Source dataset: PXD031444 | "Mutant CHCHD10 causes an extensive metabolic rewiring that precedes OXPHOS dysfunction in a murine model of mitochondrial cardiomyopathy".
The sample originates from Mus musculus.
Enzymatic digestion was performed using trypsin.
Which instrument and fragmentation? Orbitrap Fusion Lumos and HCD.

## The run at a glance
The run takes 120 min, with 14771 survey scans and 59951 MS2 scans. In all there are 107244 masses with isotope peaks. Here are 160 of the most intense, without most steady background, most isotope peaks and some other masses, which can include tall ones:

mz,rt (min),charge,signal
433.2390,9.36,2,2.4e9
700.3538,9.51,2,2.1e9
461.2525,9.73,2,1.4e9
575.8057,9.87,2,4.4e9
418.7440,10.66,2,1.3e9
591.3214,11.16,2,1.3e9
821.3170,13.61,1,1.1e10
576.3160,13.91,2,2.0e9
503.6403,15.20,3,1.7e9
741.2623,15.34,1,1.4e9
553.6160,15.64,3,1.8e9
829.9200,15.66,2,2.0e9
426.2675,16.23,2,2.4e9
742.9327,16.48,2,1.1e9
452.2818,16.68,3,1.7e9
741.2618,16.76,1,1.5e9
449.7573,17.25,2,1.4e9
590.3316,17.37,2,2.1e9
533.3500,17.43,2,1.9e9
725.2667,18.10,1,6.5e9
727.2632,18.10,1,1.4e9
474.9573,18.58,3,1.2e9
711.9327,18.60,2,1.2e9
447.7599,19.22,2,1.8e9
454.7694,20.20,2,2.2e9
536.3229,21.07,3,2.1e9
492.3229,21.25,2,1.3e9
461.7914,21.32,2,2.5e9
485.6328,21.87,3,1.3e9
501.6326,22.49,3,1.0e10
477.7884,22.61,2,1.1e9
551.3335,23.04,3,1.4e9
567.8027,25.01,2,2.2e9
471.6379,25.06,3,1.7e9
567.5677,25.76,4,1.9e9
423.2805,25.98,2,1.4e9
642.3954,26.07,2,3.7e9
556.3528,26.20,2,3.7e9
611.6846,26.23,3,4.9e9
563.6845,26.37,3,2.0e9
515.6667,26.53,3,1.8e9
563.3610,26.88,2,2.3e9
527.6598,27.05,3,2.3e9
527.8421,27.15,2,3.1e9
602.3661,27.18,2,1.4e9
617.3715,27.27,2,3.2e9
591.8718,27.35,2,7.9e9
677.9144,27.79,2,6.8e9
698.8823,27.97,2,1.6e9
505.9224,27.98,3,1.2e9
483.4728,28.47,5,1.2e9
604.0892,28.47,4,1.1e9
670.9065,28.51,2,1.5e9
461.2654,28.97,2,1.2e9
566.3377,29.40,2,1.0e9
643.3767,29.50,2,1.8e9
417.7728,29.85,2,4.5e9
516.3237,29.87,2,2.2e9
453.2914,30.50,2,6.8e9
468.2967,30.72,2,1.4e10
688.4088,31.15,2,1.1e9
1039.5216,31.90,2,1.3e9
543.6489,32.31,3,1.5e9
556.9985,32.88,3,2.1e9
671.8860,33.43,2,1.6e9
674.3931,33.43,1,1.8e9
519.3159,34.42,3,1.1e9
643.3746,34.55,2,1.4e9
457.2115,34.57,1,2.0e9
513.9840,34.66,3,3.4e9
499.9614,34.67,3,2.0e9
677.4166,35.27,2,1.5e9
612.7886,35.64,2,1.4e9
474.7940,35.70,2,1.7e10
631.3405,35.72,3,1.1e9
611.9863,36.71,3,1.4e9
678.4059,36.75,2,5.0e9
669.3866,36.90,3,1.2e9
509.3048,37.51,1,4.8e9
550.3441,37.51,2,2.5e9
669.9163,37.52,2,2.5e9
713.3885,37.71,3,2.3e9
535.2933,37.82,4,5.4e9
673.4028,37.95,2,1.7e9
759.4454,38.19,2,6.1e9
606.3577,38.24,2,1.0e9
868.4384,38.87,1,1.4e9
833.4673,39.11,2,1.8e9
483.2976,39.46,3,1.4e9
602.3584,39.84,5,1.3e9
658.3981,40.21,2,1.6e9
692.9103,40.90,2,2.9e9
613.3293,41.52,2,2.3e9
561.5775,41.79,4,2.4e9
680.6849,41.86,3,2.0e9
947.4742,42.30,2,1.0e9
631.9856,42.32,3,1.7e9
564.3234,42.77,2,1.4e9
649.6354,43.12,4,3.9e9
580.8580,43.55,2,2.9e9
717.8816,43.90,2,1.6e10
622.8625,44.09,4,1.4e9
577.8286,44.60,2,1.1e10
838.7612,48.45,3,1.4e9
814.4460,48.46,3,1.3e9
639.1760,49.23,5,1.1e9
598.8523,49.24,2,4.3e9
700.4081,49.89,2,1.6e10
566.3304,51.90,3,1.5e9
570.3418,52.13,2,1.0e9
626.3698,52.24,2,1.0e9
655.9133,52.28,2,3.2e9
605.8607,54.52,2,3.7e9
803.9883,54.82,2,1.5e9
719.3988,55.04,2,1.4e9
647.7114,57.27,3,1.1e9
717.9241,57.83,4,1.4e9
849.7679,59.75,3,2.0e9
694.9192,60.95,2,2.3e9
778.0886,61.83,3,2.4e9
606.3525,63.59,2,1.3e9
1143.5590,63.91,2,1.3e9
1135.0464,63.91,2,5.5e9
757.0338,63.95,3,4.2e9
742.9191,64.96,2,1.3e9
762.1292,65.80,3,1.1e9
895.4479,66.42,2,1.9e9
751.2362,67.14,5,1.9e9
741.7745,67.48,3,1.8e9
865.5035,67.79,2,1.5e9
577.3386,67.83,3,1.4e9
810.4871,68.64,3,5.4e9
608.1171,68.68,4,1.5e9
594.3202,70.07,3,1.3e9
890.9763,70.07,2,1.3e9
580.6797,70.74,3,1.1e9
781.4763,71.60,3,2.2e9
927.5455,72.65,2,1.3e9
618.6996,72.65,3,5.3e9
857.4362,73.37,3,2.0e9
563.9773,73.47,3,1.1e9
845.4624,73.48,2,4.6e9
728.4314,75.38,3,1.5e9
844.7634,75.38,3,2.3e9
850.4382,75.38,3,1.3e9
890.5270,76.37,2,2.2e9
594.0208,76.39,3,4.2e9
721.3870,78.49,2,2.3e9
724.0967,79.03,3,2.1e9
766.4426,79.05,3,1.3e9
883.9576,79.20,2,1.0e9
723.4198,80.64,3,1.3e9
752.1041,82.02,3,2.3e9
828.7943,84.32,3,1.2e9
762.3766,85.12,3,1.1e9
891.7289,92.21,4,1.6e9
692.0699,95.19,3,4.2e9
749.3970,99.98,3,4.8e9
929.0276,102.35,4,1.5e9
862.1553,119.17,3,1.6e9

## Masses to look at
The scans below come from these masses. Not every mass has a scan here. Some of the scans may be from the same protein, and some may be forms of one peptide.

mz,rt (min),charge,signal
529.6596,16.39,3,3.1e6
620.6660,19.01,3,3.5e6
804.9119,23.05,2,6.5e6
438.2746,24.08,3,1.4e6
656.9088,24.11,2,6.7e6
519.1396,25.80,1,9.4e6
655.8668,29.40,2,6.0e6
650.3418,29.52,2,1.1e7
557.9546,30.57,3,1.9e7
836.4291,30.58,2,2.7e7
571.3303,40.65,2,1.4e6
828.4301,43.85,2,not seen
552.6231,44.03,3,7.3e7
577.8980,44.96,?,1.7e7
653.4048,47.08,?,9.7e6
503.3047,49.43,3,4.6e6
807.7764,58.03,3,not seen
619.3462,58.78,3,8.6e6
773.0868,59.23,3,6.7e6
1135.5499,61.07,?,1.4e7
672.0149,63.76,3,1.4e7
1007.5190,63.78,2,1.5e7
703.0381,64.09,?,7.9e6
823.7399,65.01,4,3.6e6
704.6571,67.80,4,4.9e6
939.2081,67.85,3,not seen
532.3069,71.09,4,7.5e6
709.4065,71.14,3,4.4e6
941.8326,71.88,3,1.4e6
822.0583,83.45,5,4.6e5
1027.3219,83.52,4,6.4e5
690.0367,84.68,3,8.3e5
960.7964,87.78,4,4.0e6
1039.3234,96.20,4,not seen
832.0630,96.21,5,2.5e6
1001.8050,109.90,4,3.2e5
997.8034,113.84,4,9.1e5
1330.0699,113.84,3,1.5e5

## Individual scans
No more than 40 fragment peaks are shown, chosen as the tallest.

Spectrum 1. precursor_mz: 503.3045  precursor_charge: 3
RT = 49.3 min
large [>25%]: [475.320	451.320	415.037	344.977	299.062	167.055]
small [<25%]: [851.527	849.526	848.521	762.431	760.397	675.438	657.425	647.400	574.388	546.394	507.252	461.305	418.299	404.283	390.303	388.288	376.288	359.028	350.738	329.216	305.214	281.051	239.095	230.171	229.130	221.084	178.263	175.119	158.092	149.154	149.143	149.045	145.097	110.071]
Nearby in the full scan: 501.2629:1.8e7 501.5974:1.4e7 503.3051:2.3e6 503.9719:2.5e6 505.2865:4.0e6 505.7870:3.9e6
Candidate peptides: no peptide assigned

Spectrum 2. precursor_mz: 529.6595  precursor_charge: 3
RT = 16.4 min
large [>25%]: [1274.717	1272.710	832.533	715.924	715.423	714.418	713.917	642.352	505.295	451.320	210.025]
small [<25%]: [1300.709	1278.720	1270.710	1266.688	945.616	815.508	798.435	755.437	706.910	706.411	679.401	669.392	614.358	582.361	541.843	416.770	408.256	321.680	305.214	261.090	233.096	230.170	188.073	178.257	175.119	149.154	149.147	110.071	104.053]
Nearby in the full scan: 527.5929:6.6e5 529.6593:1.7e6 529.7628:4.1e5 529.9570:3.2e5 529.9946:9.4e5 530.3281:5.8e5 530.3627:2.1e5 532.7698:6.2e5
Candidate peptides:
  [TMTpro]-AEHIPAGK[TMTpro]R | firm, 99%
Protein: PDZ and LIM domain protein 5 (Pdlim5, Q8CI51)
Labelled peaks: 110.07 = imm. H, 175.12 = y1, 305.21 = tag ion, 321.68 = b3++, 408.26 = y5-NH3++, 416.77 = y5++, 505.30 = b2, 541.84 = y7++, 614.36 = a3, 642.35 = b3, 755.44 = b4, 815.51 = y5-NH3, 832.53 = y5, 945.62 = y6

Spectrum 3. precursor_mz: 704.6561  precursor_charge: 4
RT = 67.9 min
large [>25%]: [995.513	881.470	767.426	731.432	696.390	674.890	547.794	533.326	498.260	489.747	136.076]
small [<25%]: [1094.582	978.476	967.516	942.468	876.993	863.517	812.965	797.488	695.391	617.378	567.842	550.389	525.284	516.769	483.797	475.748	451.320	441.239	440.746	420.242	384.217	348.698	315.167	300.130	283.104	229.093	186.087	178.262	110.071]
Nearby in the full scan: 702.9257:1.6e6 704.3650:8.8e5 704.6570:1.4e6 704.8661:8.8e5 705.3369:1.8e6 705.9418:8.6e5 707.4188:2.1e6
Candidate peptides:
  [TMTpro]-GGDK[TMTpro]PAVDLYQLSPSEVK[TMTpro] | firm, 99%
Protein: Phosphorylase b kinase regulatory subunit beta (Phkb, Q7TSH2)
Labelled peaks: 136.08 = imm. Y, 451.32 = y1, 483.80 = b4++, 550.39 = y2, 567.84 = b6++, 617.38 = b7++, 674.89 = b8++, 731.43 = b9++, 812.97 = b10++, 863.52 = y5, 876.99 = b11++

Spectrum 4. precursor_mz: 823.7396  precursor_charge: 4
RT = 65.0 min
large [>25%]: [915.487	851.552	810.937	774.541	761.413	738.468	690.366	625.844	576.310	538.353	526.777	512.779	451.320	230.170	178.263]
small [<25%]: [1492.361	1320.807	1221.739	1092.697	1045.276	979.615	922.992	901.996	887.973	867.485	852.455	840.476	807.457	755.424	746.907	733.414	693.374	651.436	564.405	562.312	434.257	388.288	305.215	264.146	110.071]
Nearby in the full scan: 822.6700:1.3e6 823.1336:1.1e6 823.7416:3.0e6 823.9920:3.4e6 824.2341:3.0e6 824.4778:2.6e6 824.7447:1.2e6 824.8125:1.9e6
Candidate peptides:
  [TMTpro]-EGK[TMTpro]QFSSAEEAALK[TMTpro]EPIIK[TMTpro] | tentative, 60%
Protein: Methylcrotonoyl-CoA carboxylase beta chain, mitochondrial (Mccc2, Q3ULD5), if the peptide is right
Labelled peaks: 305.22 = tag ion, 434.26 = b1, 451.32 = y1, 564.41 = y2, 774.54 = y4, 851.55 = y10-H2O++
Likely also present: [TMTpro]-AEAGQPGHVVELQLSLSK[TMTpro], 3+, precursor 824.47. Ions: 538.35 = y2, 651.44 = y3, 738.47 = y4, 761.41 = b5, 915.49 = b7, 979.62 = y6, 1092.70 = y7, 1221.74 = y8, 1320.81 = y9

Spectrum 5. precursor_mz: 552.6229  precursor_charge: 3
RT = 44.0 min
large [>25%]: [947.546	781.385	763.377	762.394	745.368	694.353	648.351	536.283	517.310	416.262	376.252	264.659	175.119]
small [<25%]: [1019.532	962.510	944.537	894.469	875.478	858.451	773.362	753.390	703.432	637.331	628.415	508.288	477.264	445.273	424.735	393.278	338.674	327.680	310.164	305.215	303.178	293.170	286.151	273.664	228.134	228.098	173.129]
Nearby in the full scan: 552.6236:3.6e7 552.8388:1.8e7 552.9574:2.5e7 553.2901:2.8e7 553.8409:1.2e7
Candidate peptides:
  [TMTpro]-AC[Carbamidomethyl]TGSLNMTLQR | firm, 99%
Protein: PDZ and LIM domain protein 5 (Pdlim5, Q8CI51)
Labelled peaks: 175.12 = y1, 228.13 = internal LN, 286.15 = y2-NH3, 303.18 = y2, 305.22 = tag ion, 376.25 = b1, 416.26 = y3, 508.29 = a2, 517.31 = y4, 536.28 = b2, 637.33 = b3, 648.35 = y5, 694.35 = b4, 745.37 = y6-NH3, 753.39 = a5, 762.39 = y6, 763.38 = b5-H2O, 781.39 = b5, 858.45 = y7-NH3, 875.48 = y7, 894.47 = b6, 962.51 = y8, 1019.53 = y9

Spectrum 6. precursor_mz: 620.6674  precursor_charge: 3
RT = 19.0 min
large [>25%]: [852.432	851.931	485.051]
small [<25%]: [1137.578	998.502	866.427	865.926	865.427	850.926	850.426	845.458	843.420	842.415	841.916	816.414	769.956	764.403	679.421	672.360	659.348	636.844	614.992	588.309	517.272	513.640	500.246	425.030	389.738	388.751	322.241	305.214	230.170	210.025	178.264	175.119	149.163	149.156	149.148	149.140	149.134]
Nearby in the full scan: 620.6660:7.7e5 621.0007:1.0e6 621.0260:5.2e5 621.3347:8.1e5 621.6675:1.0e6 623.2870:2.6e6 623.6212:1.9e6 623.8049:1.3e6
Candidate peptides:
  [TMTpro]-SWQRPNQAAPSTGR | good, 90%
Protein: PDZ and LIM domain protein 5 (Pdlim5, Q8CI51)
Labelled peaks: 175.12 = y1, 305.21 = tag ion, 500.25 = y5-NH3, 517.27 = y5, 588.31 = y6, 614.99 = p-NH3+++, 636.84 = b8++, 659.35 = y7, 672.36 = b9++, 764.40 = b11++, 845.46 = b4-NH3, 998.50 = y10, 1137.58 = y11-NH3

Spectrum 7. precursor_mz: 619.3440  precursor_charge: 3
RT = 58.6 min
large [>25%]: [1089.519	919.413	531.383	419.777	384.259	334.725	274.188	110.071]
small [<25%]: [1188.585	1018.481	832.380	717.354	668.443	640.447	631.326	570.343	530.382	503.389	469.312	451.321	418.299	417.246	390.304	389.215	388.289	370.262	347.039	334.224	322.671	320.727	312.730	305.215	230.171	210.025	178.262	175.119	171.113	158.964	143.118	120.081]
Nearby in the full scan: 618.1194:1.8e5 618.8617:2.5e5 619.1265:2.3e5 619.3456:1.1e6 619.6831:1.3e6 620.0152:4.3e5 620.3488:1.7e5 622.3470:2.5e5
Candidate peptides:
  [TMTpro]-LLHVAVSDVNDDVR | firm, 99%
Protein: 26S proteasome non-ATPase regulatory subunit 1 (Psmd1, Q3TXS7)
Labelled peaks: 110.07 = imm. H, 143.12 = internal VA-CO, 171.11 = internal VA, 175.12 = y1, 274.19 = y2, 305.22 = tag ion, 334.73 = b3++, 384.26 = b4++, 389.22 = y3, 390.30 = a1, 418.30 = b1, 419.78 = b5++, 469.31 = b6++, 503.39 = a2, 531.38 = b2, 570.34 = b8++, 640.45 = a3, 668.44 = b3, 717.35 = y6, 832.38 = y7, 919.41 = y8, 1018.48 = y9, 1089.52 = y10, 1188.59 = y11

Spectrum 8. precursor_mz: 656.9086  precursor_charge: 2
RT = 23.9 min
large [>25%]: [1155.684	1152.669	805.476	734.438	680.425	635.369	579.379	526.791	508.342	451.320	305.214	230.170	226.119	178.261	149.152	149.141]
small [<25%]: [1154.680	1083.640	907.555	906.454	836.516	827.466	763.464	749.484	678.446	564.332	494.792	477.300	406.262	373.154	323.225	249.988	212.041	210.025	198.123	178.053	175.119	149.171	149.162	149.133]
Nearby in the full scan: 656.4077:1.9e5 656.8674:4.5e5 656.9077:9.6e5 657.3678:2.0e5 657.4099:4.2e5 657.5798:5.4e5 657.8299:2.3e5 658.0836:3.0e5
Candidate peptides:
  [TMTpro]-TASAVAGK[TMTpro] | firm, 99%
Protein: 26S proteasome non-ATPase regulatory subunit 1 (Psmd1, Q3TXS7)
Labelled peaks: 305.21 = tag ion, 406.26 = b1, 451.32 = y1, 477.30 = b2, 508.34 = y2, 564.33 = b3, 579.38 = y3, 635.37 = b4, 678.45 = y4, 734.44 = b5, 749.48 = y5, 805.48 = b6, 836.52 = y6, 907.56 = y7

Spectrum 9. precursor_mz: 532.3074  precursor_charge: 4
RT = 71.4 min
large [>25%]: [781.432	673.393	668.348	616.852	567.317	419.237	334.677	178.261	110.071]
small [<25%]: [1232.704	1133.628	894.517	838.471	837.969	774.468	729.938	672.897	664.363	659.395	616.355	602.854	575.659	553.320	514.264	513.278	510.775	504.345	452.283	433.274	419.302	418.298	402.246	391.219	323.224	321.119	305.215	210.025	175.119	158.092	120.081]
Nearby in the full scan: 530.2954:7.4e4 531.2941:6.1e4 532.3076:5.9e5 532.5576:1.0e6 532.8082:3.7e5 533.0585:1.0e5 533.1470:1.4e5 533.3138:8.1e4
Candidate peptides:
  [TMTpro]-FPDREALVILHENIR | firm, 99%
Protein: Medium-chain acyl-CoA ligase ACSF2, mitochondrial (Acsf2, Q8VCW8)
Labelled peaks: 110.07 = imm. H, 120.08 = imm. F, 158.09 = y1-NH3, 175.12 = y1, 305.22 = tag ion, 334.68 = y5++, 391.22 = y6++, 402.25 = y3, 452.28 = b1, 510.78 = b6++, 513.28 = y4-H2O, 514.26 = y4-NH3, 567.32 = b7++, 575.66 = b12+++, 616.85 = b8++, 664.36 = b3, 668.35 = y5, 673.39 = b9++, 729.94 = b10++, 781.43 = y6, 837.97 = y14++, 838.47 = y14++ iso1, 894.52 = y7, 1133.63 = b7, 1232.70 = b8

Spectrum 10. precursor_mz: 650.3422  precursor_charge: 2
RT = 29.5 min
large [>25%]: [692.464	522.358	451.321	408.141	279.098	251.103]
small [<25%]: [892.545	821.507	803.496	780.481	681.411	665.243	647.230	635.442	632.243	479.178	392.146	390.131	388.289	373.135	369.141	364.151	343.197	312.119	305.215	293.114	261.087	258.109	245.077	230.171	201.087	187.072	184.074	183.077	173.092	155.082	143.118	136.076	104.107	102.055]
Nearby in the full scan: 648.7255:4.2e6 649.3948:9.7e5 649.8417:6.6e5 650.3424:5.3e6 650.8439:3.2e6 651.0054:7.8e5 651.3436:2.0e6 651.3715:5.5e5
Candidate peptides:
  DYEAEGIAK[TMTpro] | firm, 99%
Protein: Methylcrotonoyl-CoA carboxylase beta chain, mitochondrial (Mccc2, Q3ULD5)
Labelled peaks: 102.06 = imm. E, 136.08 = imm. Y, 173.09 = internal EA-CO, 183.08 = internal EA-H2O, 187.07 = internal EG, 201.09 = internal EA, 251.10 = a2, 258.11 = internal AEG, 261.09 = b2-H2O, 279.10 = b2, 293.11 = internal YE, 305.22 = tag ion, 364.15 = internal YEA, 390.13 = b3-H2O, 408.14 = b3, 451.32 = y1, 479.18 = b4, 522.36 = y2, 635.44 = y3, 647.23 = b6-H2O, 665.24 = b6, 692.46 = y4, 803.50 = y5-H2O, 821.51 = y5, 892.55 = y6

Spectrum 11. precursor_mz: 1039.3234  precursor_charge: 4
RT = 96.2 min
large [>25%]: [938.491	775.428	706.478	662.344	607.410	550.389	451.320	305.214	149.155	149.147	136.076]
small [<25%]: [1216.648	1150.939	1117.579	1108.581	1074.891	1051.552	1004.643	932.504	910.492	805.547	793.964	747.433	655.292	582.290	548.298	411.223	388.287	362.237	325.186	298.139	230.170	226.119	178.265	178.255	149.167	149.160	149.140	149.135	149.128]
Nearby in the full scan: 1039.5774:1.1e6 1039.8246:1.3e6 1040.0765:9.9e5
Candidate peptides:
  [TMTpro]-GGENIYPAELEDFFLK[TMTpro]HPQVQEAQVVGVK[TMTpro] | good, 90%
Protein: Medium-chain acyl-CoA ligase ACSF2, mitochondrial (Acsf2, Q8VCW8)
Labelled peaks: 136.08 = imm. Y, 226.12 = internal PQ, 298.14 = internal PAE, 305.21 = tag ion, 325.19 = internal PQV, 362.24 = b1, 411.22 = internal PAEL, 451.32 = y1, 548.30 = b3, 550.39 = y2, 582.29 = internal PQVQE, 607.41 = y3, 655.29 = internal PAELED, 662.34 = b4, 706.48 = y4, 747.43 = a5, 775.43 = b5, 805.55 = y5, 910.49 = a6, 938.49 = b6, 1004.64 = y7, 1216.65 = b16++

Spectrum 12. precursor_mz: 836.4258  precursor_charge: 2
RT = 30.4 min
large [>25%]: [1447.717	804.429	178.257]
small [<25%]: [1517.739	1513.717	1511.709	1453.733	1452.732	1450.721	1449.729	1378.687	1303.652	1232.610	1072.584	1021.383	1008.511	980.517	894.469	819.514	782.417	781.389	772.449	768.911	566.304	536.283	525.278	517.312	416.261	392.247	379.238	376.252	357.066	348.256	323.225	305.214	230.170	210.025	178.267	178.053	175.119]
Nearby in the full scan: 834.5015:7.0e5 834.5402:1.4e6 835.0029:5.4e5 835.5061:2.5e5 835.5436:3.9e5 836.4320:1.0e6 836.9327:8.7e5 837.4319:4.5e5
Against scan 5, this peptide measures about 15.99 Da heavier. Shared peaks include scan 5's b1, b2, b5, b6, y1, y3 and y4.
Candidate peptides:
  [TMTpro]-AC[Carbamidomethyl]TGSLNM[Oxidation]TLQR | good, 90%
Protein: PDZ and LIM domain protein 5 (Pdlim5, Q8CI51)
Labelled peaks: 175.12 = y1, 305.21 = tag ion, 348.26 = a1, 376.25 = b1, 416.26 = y3, 517.31 = y4, 536.28 = b2, 781.39 = b5, 804.43 = p-CH4SO++, 894.47 = b6, 980.52 = a7, 1008.51 = b7, 1232.61 = y11-CH4SO

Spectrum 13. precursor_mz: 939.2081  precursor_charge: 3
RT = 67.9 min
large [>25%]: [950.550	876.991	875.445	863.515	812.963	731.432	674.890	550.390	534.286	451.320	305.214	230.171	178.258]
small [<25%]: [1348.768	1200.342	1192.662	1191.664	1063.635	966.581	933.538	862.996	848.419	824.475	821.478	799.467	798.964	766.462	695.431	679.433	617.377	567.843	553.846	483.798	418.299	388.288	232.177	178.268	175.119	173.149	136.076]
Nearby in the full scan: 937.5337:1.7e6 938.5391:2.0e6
Same neutral mass as scan 3, at another charge and at about the same time. The peaks in common include that scan's b7++, b8++, b9++, b10++, b11++, y1, y2 and y5.
Candidate peptides:
  [TMTpro]-GGDK[TMTpro]PAVDLYQLSPSEVK[TMTpro] | firm, 99%
Protein: Phosphorylase b kinase regulatory subunit beta (Phkb, Q7TSH2)
Labelled peaks: 136.08 = imm. Y, 305.21 = tag ion, 451.32 = y1, 483.80 = b4++, 534.29 = b3, 550.39 = y2, 567.84 = b6++, 617.38 = b7++, 674.89 = b8++, 679.43 = y3, 731.43 = b9++, 766.46 = y4, 812.96 = b10++, 863.52 = y5, 876.99 = b11++, 933.54 = b12++, 950.55 = y6, 966.58 = b4, 1063.64 = b5, 1348.77 = b8

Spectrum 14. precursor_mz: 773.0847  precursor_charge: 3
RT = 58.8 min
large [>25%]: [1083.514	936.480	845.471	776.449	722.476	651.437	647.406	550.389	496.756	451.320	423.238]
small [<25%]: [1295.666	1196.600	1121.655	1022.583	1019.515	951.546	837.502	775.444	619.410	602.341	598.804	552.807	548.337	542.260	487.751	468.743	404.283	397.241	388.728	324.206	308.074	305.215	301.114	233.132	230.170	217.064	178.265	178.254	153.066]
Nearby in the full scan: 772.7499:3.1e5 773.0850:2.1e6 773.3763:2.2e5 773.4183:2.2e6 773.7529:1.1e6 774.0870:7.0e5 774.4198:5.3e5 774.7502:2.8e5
Candidate peptides:
  [TMTpro]-VSGVEC[Carbamidomethyl]M[Oxidation]IVANDATVK[TMTpro] | firm, 99%
Protein: Methylcrotonoyl-CoA carboxylase beta chain, mitochondrial (Mccc2, Q3ULD5)
Labelled peaks: 301.11 = internal AND, 305.22 = tag ion, 308.07 = internal C[Carbamidomethyl]M[Oxidation], 404.28 = b1, 451.32 = y1, 548.34 = b3, 550.39 = y2, 619.41 = a4, 647.41 = b4, 651.44 = y3, 722.48 = y4, 776.45 = b5, 837.50 = y5, 936.48 = b6, 951.55 = y6, 1019.52 = b7-CH4SO, 1022.58 = y7, 1083.51 = b7, 1121.66 = y8, 1196.60 = b8, 1295.67 = b9

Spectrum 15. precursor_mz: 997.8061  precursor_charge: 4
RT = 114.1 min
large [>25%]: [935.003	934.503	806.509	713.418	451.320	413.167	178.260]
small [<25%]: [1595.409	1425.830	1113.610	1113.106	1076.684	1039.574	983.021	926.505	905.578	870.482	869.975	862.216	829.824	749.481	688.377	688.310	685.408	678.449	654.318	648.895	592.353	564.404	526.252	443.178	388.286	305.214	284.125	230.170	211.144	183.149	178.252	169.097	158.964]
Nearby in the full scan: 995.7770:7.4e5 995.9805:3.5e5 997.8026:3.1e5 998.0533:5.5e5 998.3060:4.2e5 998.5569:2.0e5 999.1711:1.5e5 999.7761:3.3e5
Candidate peptides:
  [TMTpro]-K[TMTpro]MDVTIEPSEEPLFPADELYGIVGANLK[TMTpro] | firm, 99%
Protein: Methylcrotonoyl-CoA carboxylase beta chain, mitochondrial (Mccc2, Q3ULD5)
Labelled peaks: 169.10 = internal PA, 183.15 = internal PL-CO, 211.14 = internal PL, 284.13 = internal PAD, 305.21 = tag ion, 413.17 = internal PADE, 443.18 = internal EPSE, 451.32 = y1, 526.25 = internal PADEL, 564.40 = y2, 592.35 = b5++, 648.90 = b6++, 678.45 = y3, 713.42 = b7++, 749.48 = y4, 806.51 = y5, 869.98 = b10++, 870.48 = b10++ iso1, 905.58 = y6, 934.50 = b11++, 935.00 = b11++ iso1, 983.02 = b12++, 1039.57 = b13++, 1113.11 = b14++, 1113.61 = b14++ iso1, 1425.83 = b7

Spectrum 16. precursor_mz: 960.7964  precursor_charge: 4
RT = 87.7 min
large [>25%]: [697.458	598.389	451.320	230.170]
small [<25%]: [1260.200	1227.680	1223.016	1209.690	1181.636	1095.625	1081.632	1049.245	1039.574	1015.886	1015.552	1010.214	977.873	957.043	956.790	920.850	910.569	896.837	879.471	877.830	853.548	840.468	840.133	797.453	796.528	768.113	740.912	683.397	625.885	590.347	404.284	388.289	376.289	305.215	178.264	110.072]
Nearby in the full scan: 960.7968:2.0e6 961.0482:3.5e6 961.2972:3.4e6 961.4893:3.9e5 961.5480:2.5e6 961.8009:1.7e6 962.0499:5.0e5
Candidate peptides:
  [TMTpro]-VGELK[TMTpro]DDDFEK[TMTpro]ISELGAGNGGVVFK[TMTpro] | firm, 99%
Protein: Dual specificity mitogen-activated protein kinase kinase 1 (Map2k1, P31938)
Labelled peaks: 305.22 = tag ion, 376.29 = a1, 404.28 = b1, 451.32 = y1, 590.35 = b3, 598.39 = y2, 625.89 = b6++, 683.40 = b7++, 697.46 = y3, 740.91 = b8++, 768.11 = b12+++, 796.53 = y4, 840.13 = b14+++, 840.47 = b14+++ iso1, 853.55 = y5, 877.83 = b15+++, 896.84 = b16+++, 910.57 = y6, 1015.55 = b21+++, 1015.89 = b21+++ iso1, 1081.63 = y8, 1209.69 = y10

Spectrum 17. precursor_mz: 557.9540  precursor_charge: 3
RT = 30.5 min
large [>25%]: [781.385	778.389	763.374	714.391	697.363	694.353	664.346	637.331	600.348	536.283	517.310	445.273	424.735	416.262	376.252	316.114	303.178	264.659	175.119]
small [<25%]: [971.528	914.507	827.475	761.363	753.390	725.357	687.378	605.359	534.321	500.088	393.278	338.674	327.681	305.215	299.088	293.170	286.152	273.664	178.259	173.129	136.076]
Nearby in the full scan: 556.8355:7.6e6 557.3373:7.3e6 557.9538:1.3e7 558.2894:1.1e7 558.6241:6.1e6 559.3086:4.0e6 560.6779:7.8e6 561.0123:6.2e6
The same neutral mass as scan 12, in a different charge state and at about the same time. The peaks in common include that scan's b1, b2, b5, y1, y3 and y4.
Candidate peptides:
  [TMTpro]-AC[Carbamidomethyl]TGSLNM[Oxidation]TLQR | firm, 99%
Protein: PDZ and LIM domain protein 5 (Pdlim5, Q8CI51)
Labelled peaks: 175.12 = y1, 286.15 = y2-NH3, 303.18 = y2, 305.22 = tag ion, 376.25 = b1, 416.26 = y3, 517.31 = y4, 536.28 = b2, 600.35 = y5-CH4SO, 637.33 = b3, 664.35 = y5, 694.35 = b4, 714.39 = y6-CH4SO, 753.39 = a5, 761.36 = y6-NH3, 763.37 = b5-H2O, 778.39 = y6, 781.39 = b5, 827.48 = y7-CH4SO, 914.51 = y8-CH4SO, 971.53 = y9-CH4SO

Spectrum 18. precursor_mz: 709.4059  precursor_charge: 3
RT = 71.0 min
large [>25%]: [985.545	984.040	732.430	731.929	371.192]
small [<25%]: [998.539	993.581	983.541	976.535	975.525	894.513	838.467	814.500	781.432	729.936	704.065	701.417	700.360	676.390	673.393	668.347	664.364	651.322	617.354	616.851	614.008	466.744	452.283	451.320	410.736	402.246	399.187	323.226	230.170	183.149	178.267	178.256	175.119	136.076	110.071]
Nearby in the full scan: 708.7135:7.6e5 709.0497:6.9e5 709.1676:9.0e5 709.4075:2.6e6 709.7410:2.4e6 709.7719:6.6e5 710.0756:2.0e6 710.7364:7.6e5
Same neutral mass as scan 9, at another charge and at about the same time. The peaks in common include that scan's b8++, b9++, b10++, y1, y3, y5, y6 and y7.
Candidate peptides:
  [TMTpro]-FPDREALVILHENIR | firm, 99%
Protein: Medium-chain acyl-CoA ligase ACSF2, mitochondrial (Acsf2, Q8VCW8)
Labelled peaks: 110.07 = imm. H, 175.12 = y1, 402.25 = y3, 410.74 = b4++, 452.28 = b1, 466.74 = b5-NH3++, 616.85 = b8++, 617.35 = b8++ iso1, 651.32 = y5-NH3, 664.36 = b3, 668.35 = y5, 673.39 = b9++, 729.94 = b10++, 731.93 = y12++, 732.43 = y12++ iso1, 781.43 = y6, 894.51 = y7, 993.58 = y8

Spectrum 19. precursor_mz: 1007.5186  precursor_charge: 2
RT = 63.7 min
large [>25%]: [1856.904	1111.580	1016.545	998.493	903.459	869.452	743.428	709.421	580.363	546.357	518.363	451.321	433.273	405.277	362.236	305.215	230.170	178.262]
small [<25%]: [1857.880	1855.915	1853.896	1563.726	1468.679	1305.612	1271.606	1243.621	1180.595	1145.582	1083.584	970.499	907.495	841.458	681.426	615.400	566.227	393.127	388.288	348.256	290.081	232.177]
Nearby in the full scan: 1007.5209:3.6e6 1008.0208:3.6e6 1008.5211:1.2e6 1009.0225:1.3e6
Candidate peptides:
  [TMTpro]-GALYC[Carbamidomethyl]ELC[Carbamidomethyl]YEK[TMTpro] | firm, 99%
Protein: PDZ and LIM domain protein 5 (Pdlim5, Q8CI51)
Labelled peaks: 290.08 = internal C[Carbamidomethyl]E, 305.22 = tag ion, 362.24 = b1, 405.28 = a2, 433.27 = b2, 451.32 = y1, 518.36 = a3, 546.36 = b3, 566.23 = internal LYC[Carbamidomethyl]E, 580.36 = y2, 681.43 = a4, 709.42 = b4, 743.43 = y3, 841.46 = a5, 869.45 = b5, 903.46 = y4, 970.50 = a6, 998.49 = b6, 1016.55 = y5, 1083.58 = a7, 1111.58 = b7, 1145.58 = y6, 1243.62 = a8, 1271.61 = b8, 1305.61 = y7, 1468.68 = y8, 1563.73 = b10

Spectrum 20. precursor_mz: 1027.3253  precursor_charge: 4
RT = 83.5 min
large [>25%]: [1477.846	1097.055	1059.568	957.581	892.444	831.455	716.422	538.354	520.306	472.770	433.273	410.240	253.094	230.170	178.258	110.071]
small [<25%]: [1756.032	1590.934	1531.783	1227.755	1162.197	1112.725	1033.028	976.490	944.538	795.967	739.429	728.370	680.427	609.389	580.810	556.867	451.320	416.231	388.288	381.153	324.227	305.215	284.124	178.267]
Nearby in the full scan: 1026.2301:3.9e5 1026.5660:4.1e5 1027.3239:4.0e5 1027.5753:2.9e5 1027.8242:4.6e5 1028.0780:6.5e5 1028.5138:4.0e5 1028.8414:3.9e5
Candidate peptides:
  [TMTpro]-QSPVDIDTATAQHDPALQPLLISYDK[TMTpro]AASK[TMTpro] | firm, 99%
Protein: Carbonic anhydrase 2 (Ca2, P00920)
Labelled peaks: 110.07 = imm. H, 253.09 = internal HD, 284.12 = internal DPA, 305.22 = tag ion, 324.23 = internal PLL, 381.15 = internal QHD, 410.24 = internal PALQ, 433.27 = b1, 451.32 = y1, 520.31 = b2, 538.35 = y2, 556.87 = y5++, 609.39 = y3, 680.43 = y4, 716.42 = b4, 739.43 = y8++, 795.97 = y9++, 831.46 = b5, 892.44 = b14++, 944.54 = b6, 957.58 = y12++, 976.49 = b16++, 1033.03 = b17++, 1059.57 = b7, 1097.06 = b18++, 1112.73 = y5, 1162.20 = y16++, 1227.76 = y6, 1477.85 = y8, 1531.78 = b12, 1590.93 = y9

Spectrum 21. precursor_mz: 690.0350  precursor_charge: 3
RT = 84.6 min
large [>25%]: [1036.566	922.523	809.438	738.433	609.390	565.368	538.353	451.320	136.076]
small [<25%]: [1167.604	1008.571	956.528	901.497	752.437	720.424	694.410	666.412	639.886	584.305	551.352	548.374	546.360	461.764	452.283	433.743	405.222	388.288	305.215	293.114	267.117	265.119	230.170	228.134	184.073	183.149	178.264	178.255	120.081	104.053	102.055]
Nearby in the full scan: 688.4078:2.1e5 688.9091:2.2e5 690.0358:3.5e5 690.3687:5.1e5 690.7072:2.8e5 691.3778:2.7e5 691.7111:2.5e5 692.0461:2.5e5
Candidate peptides:
  [TMTpro]-FIEDLNMYEASK[TMTpro] | firm, 99%
Protein: LIM domain-containing protein 1 (Limd1, Q9QXD8)
Labelled peaks: 102.06 = imm. E, 104.05 = imm. M, 120.08 = imm. F, 136.08 = imm. Y, 228.13 = internal LN, 265.12 = internal YE-CO, 293.11 = internal YE, 305.22 = tag ion, 451.32 = y1, 452.28 = b1, 538.35 = y2, 565.37 = b2, 609.39 = y3, 666.41 = a3, 694.41 = b3, 720.42 = y4-H2O, 738.43 = y4, 809.44 = b4, 901.50 = y5, 922.52 = b5, 1008.57 = a6, 1036.57 = b6, 1167.60 = b7

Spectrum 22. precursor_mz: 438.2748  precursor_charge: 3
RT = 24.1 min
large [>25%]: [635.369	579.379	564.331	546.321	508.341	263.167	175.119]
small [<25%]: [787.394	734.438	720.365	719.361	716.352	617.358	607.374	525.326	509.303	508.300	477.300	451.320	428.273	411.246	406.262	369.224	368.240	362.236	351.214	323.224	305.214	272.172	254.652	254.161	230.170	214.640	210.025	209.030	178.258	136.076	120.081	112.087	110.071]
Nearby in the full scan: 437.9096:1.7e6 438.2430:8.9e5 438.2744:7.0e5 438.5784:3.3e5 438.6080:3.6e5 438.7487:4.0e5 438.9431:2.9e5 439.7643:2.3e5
Same neutral mass as scan 8, in a different charge state and at about the same time. The peaks in common include that scan's b1, b2, b3, b4, b5, y1, y2 and y3.
Candidate peptides:
  [TMTpro]-TASAVAGK[TMTpro] | firm, 99%
Protein: 26S proteasome non-ATPase regulatory subunit 1 (Psmd1, Q3TXS7)
Labelled peaks: 305.21 = tag ion, 406.26 = b1, 451.32 = y1, 477.30 = b2, 508.34 = y2, 546.32 = b3-H2O, 564.33 = b3, 579.38 = y3, 607.37 = a4, 617.36 = b4-H2O, 635.37 = b4, 734.44 = b5

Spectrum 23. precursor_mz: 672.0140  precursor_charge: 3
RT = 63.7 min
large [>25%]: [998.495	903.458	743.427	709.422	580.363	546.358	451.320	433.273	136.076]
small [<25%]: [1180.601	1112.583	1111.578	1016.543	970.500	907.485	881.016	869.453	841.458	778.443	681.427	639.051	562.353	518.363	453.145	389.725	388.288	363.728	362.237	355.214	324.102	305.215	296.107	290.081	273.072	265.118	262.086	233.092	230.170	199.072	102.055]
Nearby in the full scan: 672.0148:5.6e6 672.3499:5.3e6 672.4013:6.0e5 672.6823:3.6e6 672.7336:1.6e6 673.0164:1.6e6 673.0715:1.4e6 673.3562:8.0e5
Same neutral mass as scan 19, in a different charge state and at about the same time. The peaks in common include that scan's b5, b6, b7, y1, y2, y3, y4 and y5.
Candidate peptides:
  [TMTpro]-GALYC[Carbamidomethyl]ELC[Carbamidomethyl]YEK[TMTpro] | firm, 99%
Protein: PDZ and LIM domain protein 5 (Pdlim5, Q8CI51)
Labelled peaks: 102.06 = imm. E, 136.08 = imm. Y, 262.09 = internal C[Carbamidomethyl]E-CO, 290.08 = internal C[Carbamidomethyl]E, 296.11 = internal YC[Carbamidomethyl]-CO, 305.22 = tag ion, 324.10 = internal YC[Carbamidomethyl], 362.24 = b1, 433.27 = b2, 451.32 = y1, 453.15 = internal YC[Carbamidomethyl]E, 518.36 = a3, 546.36 = b3, 562.35 = y2-H2O, 580.36 = y2, 681.43 = a4, 709.42 = b4, 743.43 = y3, 841.46 = a5, 869.45 = b5, 903.46 = y4, 970.50 = a6, 998.50 = b6, 1016.54 = y5, 1111.58 = b7, 1112.58 = b7 iso1

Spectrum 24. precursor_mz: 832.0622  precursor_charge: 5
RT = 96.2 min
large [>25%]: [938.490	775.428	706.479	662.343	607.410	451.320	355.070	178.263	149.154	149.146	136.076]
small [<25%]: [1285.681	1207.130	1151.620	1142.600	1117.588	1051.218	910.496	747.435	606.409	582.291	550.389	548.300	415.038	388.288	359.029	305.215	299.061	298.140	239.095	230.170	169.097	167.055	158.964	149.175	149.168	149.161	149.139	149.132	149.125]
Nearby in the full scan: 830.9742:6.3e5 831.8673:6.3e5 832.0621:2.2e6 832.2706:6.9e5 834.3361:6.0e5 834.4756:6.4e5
Candidate peptides:
  [TMTpro]-GGENIYPAELEDFFLK[TMTpro]HPQVQEAQVVGVK[TMTpro] with an M+2 precursor | fair, 80%
Protein: Medium-chain acyl-CoA ligase ACSF2, mitochondrial (Acsf2, Q8VCW8), if the peptide is right
Labelled peaks: 136.08 = imm. Y, 169.10 = internal PA, 298.14 = internal PAE, 305.22 = tag ion, 451.32 = y1, 548.30 = b3, 550.39 = y2, 582.29 = internal PQVQE, 607.41 = y3, 662.34 = b4, 706.48 = y4, 747.44 = a5, 775.43 = b5, 910.50 = a6, 938.49 = b6

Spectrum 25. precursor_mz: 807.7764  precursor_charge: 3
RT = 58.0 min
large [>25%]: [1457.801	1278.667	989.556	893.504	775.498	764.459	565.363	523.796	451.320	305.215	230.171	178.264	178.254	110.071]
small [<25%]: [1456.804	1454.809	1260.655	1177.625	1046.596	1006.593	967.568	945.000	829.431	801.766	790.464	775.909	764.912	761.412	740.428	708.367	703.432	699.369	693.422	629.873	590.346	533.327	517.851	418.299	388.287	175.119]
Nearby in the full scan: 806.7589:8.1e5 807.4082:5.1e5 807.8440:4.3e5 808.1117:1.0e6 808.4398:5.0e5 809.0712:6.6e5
Candidate peptides:
  [TMTpro]-IDGISAQGMTHLEAQNK[TMTpro] | firm, 99%
Protein: PDZ and LIM domain protein 5 (Pdlim5, Q8CI51)
Labelled peaks: 110.07 = imm. H, 305.22 = tag ion, 418.30 = b1, 451.32 = y1, 533.33 = b2, 565.36 = y2, 590.35 = b3, 693.42 = y3, 699.37 = b11-H2O++, 703.43 = b4, 708.37 = b11++, 764.46 = y4, 764.91 = b12++, 790.46 = b5, 801.77 = p-H2O+++, 829.43 = b13++, 893.50 = y5, 945.00 = y15++, 989.56 = b7, 1006.59 = y6, 1177.63 = b9, 1260.66 = b10-H2O, 1278.67 = b10

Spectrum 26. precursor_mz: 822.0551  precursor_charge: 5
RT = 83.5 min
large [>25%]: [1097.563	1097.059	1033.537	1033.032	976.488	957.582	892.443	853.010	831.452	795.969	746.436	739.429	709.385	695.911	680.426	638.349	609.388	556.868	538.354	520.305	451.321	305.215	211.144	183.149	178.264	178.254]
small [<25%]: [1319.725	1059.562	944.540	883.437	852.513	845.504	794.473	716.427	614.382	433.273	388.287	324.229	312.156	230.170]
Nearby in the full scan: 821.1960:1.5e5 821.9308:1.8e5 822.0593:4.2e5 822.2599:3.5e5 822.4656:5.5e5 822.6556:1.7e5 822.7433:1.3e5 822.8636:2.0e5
The same neutral mass as scan 20, at another charge and at about the same time. Recurring here: scan 20's y1, y2, y3, y4, y5++, y8++, y9++ and y12++.
Candidate peptides:
  [TMTpro]-QSPVDIDTATAQHDPALQPLLISYDK[TMTpro]AASK[TMTpro] | firm, 99%
Protein: Carbonic anhydrase 2 (Ca2, P00920)
Labelled peaks: 183.15 = internal PL-CO, 211.14 = internal PL, 305.22 = tag ion, 312.16 = internal PVD, 324.23 = internal PLL, 433.27 = b1, 451.32 = y1, 520.31 = b2, 538.35 = y2, 556.87 = y5++, 609.39 = y3, 614.38 = y6++, 680.43 = y4, 695.91 = y7++, 716.43 = b4, 739.43 = y8++, 795.97 = y9++, 831.45 = b5, 852.51 = y10++, 853.01 = y10++ iso1, 883.44 = b14-H2O++, 892.44 = b14++, 944.54 = b6, 957.58 = y12++, 976.49 = b16++, 1033.03 = b17++, 1033.54 = b17++ iso1, 1059.56 = b7, 1097.06 = b18++, 1097.56 = b18++ iso1

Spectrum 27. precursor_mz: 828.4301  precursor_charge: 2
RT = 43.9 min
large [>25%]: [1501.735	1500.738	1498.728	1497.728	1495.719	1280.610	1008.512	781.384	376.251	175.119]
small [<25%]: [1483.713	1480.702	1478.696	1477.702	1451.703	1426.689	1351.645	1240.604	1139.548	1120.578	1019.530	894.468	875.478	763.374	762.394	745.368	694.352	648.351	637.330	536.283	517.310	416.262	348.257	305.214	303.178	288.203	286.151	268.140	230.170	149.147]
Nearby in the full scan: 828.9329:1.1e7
The same neutral mass as scan 5, at another charge and at about the same time. Shared peaks include scan 5's y1, y2, y3, y4, y5, y6, y7 and y9.
Candidate peptides:
  [TMTpro]-AC[Carbamidomethyl]TGSLNMTLQR | firm, 99%
Protein: PDZ and LIM domain protein 5 (Pdlim5, Q8CI51)
Labelled peaks: 175.12 = y1, 286.15 = y2-NH3, 303.18 = y2, 305.21 = tag ion, 348.26 = a1, 376.25 = b1, 416.26 = y3, 517.31 = y4, 536.28 = b2, 637.33 = b3, 648.35 = y5, 694.35 = b4, 745.37 = y6-NH3, 762.39 = y6, 763.37 = b5-H2O, 781.38 = b5, 875.48 = y7, 894.47 = b6, 1008.51 = b7, 1019.53 = y9, 1120.58 = y10, 1139.55 = b8, 1240.60 = b9, 1280.61 = y11

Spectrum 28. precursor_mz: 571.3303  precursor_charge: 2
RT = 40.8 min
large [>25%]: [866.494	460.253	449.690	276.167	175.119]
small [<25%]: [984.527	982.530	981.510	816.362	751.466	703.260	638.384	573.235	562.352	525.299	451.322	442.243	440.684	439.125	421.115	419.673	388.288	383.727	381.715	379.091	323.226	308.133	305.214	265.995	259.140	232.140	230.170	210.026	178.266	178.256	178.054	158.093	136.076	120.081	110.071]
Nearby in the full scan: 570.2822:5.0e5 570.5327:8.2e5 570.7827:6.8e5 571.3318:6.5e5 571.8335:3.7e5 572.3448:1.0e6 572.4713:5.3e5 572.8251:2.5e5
Candidate peptides:
  [TMTpro]-GYLIDTR | firm, 98%
Protein: Myotubularin-related protein 9 (Mtmr9, Q9Z2D0)
Labelled peaks: 136.08 = imm. Y, 158.09 = y1-NH3, 175.12 = y1, 259.14 = y2-NH3, 276.17 = y2, 305.21 = tag ion, 381.72 = y6-H2O++, 525.30 = b2, 638.38 = b3, 751.47 = b4, 866.49 = b5

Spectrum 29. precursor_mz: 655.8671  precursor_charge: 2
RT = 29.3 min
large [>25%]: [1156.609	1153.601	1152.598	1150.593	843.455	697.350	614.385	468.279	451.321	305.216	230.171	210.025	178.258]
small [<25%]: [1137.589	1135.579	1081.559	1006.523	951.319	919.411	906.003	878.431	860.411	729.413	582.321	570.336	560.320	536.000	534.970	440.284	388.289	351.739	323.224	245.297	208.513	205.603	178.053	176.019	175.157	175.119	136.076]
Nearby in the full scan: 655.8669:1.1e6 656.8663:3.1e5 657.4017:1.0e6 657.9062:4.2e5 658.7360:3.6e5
Candidate peptides: no reliable match

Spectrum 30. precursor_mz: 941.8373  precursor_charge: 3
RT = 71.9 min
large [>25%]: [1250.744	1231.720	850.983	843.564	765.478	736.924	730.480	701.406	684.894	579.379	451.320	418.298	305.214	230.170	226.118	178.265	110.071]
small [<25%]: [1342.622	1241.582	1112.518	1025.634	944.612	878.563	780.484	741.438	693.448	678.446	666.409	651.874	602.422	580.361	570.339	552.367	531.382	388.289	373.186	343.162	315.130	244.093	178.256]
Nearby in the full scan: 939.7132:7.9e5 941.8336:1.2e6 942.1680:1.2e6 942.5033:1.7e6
Candidate peptides:
  [TMTpro]-ILAQITGTEHLTESEN[Deamidated]DNTK[TMTpro] | good, 85%
Protein: PDZ and LIM domain protein 5 (Pdlim5, Q8CI51)
Labelled peaks: 110.07 = imm. H, 305.21 = tag ion, 418.30 = b1, 451.32 = y1, 531.38 = b2, 552.37 = y2, 602.42 = b3, 666.41 = y3, 684.89 = b10++, 730.48 = b4, 741.44 = b11++, 843.56 = b5, 944.61 = b6, 1231.72 = b9, 1241.58 = y8, 1342.62 = y9

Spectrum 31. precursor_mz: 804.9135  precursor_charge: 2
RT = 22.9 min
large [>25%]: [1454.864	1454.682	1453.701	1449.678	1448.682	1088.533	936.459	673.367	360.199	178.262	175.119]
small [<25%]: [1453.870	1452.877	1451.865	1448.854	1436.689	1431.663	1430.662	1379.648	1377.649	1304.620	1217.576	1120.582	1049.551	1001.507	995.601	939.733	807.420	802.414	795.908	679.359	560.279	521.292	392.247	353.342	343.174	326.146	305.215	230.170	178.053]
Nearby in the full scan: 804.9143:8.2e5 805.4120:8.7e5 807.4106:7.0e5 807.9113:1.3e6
Candidate peptides:
  [TMTpro]-SESAQELAEGQR | firm, 99%
Protein: PDZ and LIM domain protein 5 (Pdlim5, Q8CI51)
Labelled peaks: 175.12 = y1, 305.22 = tag ion, 343.17 = y3-NH3, 360.20 = y3, 392.25 = b1, 521.29 = b2, 560.28 = y5, 673.37 = y6, 679.36 = b4, 795.91 = p-H2O++, 802.41 = y7, 807.42 = b5, 936.46 = b6, 1001.51 = y9, 1049.55 = b7, 1088.53 = y10, 1120.58 = b8, 1217.58 = y11

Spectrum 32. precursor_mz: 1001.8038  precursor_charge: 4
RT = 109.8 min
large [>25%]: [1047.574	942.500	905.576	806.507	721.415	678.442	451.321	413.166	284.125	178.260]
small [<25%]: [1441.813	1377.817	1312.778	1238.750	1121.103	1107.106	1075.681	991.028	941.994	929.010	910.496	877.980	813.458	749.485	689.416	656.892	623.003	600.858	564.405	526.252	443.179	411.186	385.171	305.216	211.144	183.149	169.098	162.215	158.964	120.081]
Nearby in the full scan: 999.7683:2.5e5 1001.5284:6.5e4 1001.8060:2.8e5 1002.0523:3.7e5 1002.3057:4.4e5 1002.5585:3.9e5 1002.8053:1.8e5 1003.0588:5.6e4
Against scan 15, the neutral mass is about 15.99 Da heavier. Recurring here: scan 15's y1, y2, y3, y4, y5 and y6. Moved by the same mass, divided by the ion's charge: that scan's b6++ to 656.89, b7 to 1441.81, b7++ to 721.42, b10++ to 877.98, b11++ to 942.50.
Candidate peptides:
  [TMTpro]-K[TMTpro]M[Oxidation]DVTIEPSEEPLFPADELYGIVGANLK[TMTpro] | firm, 99%
Protein: Methylcrotonoyl-CoA carboxylase beta chain, mitochondrial (Mccc2, Q3ULD5)
Labelled peaks: 120.08 = imm. F, 169.10 = internal PA, 183.15 = internal PL-CO, 211.14 = internal PL, 284.13 = internal PAD, 305.22 = tag ion, 413.17 = internal PADE, 443.18 = internal EPSE, 451.32 = y1, 526.25 = internal PADEL, 564.41 = y2, 656.89 = b6++, 678.44 = y3, 721.42 = b7++, 749.49 = y4, 806.51 = y5, 813.46 = b9++, 877.98 = b10++, 905.58 = y6, 942.50 = b11++, 991.03 = b12++, 1047.57 = b13++, 1075.68 = y8, 1121.10 = b14++, 1238.75 = y9, 1312.78 = b6, 1377.82 = b7-CH4SO, 1441.81 = b7

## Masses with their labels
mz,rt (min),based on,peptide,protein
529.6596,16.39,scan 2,[TMTpro]-AEHIPAGK[TMTpro]R,Pdlim5
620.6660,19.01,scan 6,[TMTpro]-SWQRPNQAAPSTGR,Pdlim5
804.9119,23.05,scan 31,[TMTpro]-SESAQELAEGQR,Pdlim5
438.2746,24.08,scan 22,[TMTpro]-TASAVAGK[TMTpro],Psmd1
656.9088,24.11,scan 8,[TMTpro]-TASAVAGK[TMTpro],Psmd1
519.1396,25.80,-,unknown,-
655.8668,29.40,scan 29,unknown,-
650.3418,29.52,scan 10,DYEAEGIAK[TMTpro],Mccc2
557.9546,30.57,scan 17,[TMTpro]-AC[Carbamidomethyl]TGSLNM[Oxidation]TLQR,Pdlim5
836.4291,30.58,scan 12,[TMTpro]-AC[Carbamidomethyl]TGSLNM[Oxidation]TLQR,Pdlim5
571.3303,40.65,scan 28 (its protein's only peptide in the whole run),[TMTpro]-GYLIDTR,Mtmr9 (rests on one peptide)
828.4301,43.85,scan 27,[TMTpro]-AC[Carbamidomethyl]TGSLNMTLQR,Pdlim5
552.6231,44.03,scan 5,[TMTpro]-AC[Carbamidomethyl]TGSLNMTLQR,Pdlim5
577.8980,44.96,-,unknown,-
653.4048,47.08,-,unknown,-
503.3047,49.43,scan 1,unknown,-
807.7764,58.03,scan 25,[TMTpro]-IDGISAQGMTHLEAQNK[TMTpro],Pdlim5
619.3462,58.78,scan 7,[TMTpro]-LLHVAVSDVNDDVR,Psmd1
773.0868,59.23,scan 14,[TMTpro]-VSGVEC[Carbamidomethyl]M[Oxidation]IVANDATVK[TMTpro],Mccc2
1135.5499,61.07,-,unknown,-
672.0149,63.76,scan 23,[TMTpro]-GALYC[Carbamidomethyl]ELC[Carbamidomethyl]YEK[TMTpro],Pdlim5
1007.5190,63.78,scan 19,[TMTpro]-GALYC[Carbamidomethyl]ELC[Carbamidomethyl]YEK[TMTpro],Pdlim5
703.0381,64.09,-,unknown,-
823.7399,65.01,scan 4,[TMTpro]-EGK[TMTpro]QFSSAEEAALK[TMTpro]EPIIK[TMTpro] (uncertain),"Mccc2, if the peptide is right"
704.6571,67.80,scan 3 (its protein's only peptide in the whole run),[TMTpro]-GGDK[TMTpro]PAVDLYQLSPSEVK[TMTpro],Phkb (rests on one peptide)
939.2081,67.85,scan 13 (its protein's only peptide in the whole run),[TMTpro]-GGDK[TMTpro]PAVDLYQLSPSEVK[TMTpro],Phkb (rests on one peptide)
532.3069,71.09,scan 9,[TMTpro]-FPDREALVILHENIR,Acsf2
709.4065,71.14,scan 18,[TMTpro]-FPDREALVILHENIR,Acsf2
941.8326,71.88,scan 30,[TMTpro]-ILAQITGTEHLTESEN[Deamidated]DNTK[TMTpro],Pdlim5
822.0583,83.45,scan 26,[TMTpro]-QSPVDIDTATAQHDPALQPLLISYDK[TMTpro]AASK[TMTpro],Ca2
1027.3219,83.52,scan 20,[TMTpro]-QSPVDIDTATAQHDPALQPLLISYDK[TMTpro]AASK[TMTpro],Ca2
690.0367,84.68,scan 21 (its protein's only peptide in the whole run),[TMTpro]-FIEDLNMYEASK[TMTpro],Limd1 (rests on one peptide)
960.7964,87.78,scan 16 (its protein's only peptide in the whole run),[TMTpro]-VGELK[TMTpro]DDDFEK[TMTpro]ISELGAGNGGVVFK[TMTpro],Map2k1 (rests on one peptide)
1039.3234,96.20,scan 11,[TMTpro]-GGENIYPAELEDFFLK[TMTpro]HPQVQEAQVVGVK[TMTpro],Acsf2
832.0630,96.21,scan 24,[TMTpro]-GGENIYPAELEDFFLK[TMTpro]HPQVQEAQVVGVK[TMTpro] with an M+2 precursor (uncertain),"Acsf2, if the peptide is right"
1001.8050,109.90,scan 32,[TMTpro]-K[TMTpro]M[Oxidation]DVTIEPSEEPLFPADELYGIVGANLK[TMTpro],Mccc2
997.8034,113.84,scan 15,[TMTpro]-K[TMTpro]MDVTIEPSEEPLFPADELYGIVGANLK[TMTpro],Mccc2
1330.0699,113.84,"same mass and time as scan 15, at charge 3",[TMTpro]-K[TMTpro]MDVTIEPSEEPLFPADELYGIVGANLK[TMTpro],Mccc2

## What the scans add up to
- Scans 2, 5, 6, 12, 17, 19, 23, 25, 27, 30 and 31: 7 peptides of PDZ and LIM domain protein 5 (Pdlim5, Q8CI51). These scans cover residues 53-69, 72-83, 214-225, 285-304, 361-374, 403-411 and 458-468 of its 591 residues.
- Scans 7, 8 and 22: 2 peptides of 26S proteasome non-ATPase regulatory subunit 1 (Psmd1, Q3TXS7). These scans cover residues 303-310 and 602-615 of its 953 residues.
- Scans 9, 11 and 18: 2 peptides of Medium-chain acyl-CoA ligase ACSF2, mitochondrial (Acsf2, Q8VCW8). These scans cover residues 85-99 and 516-544 of its 615 residues. Scan 24 may belong here too.
- Scans 10, 14, 15 and 32: 3 peptides of Methylcrotonoyl-CoA carboxylase beta chain, mitochondrial (Mccc2, Q3ULD5). These scans cover residues 126-141, 299-326 and 412-420 of its 563 residues. Scan 4 may belong here too.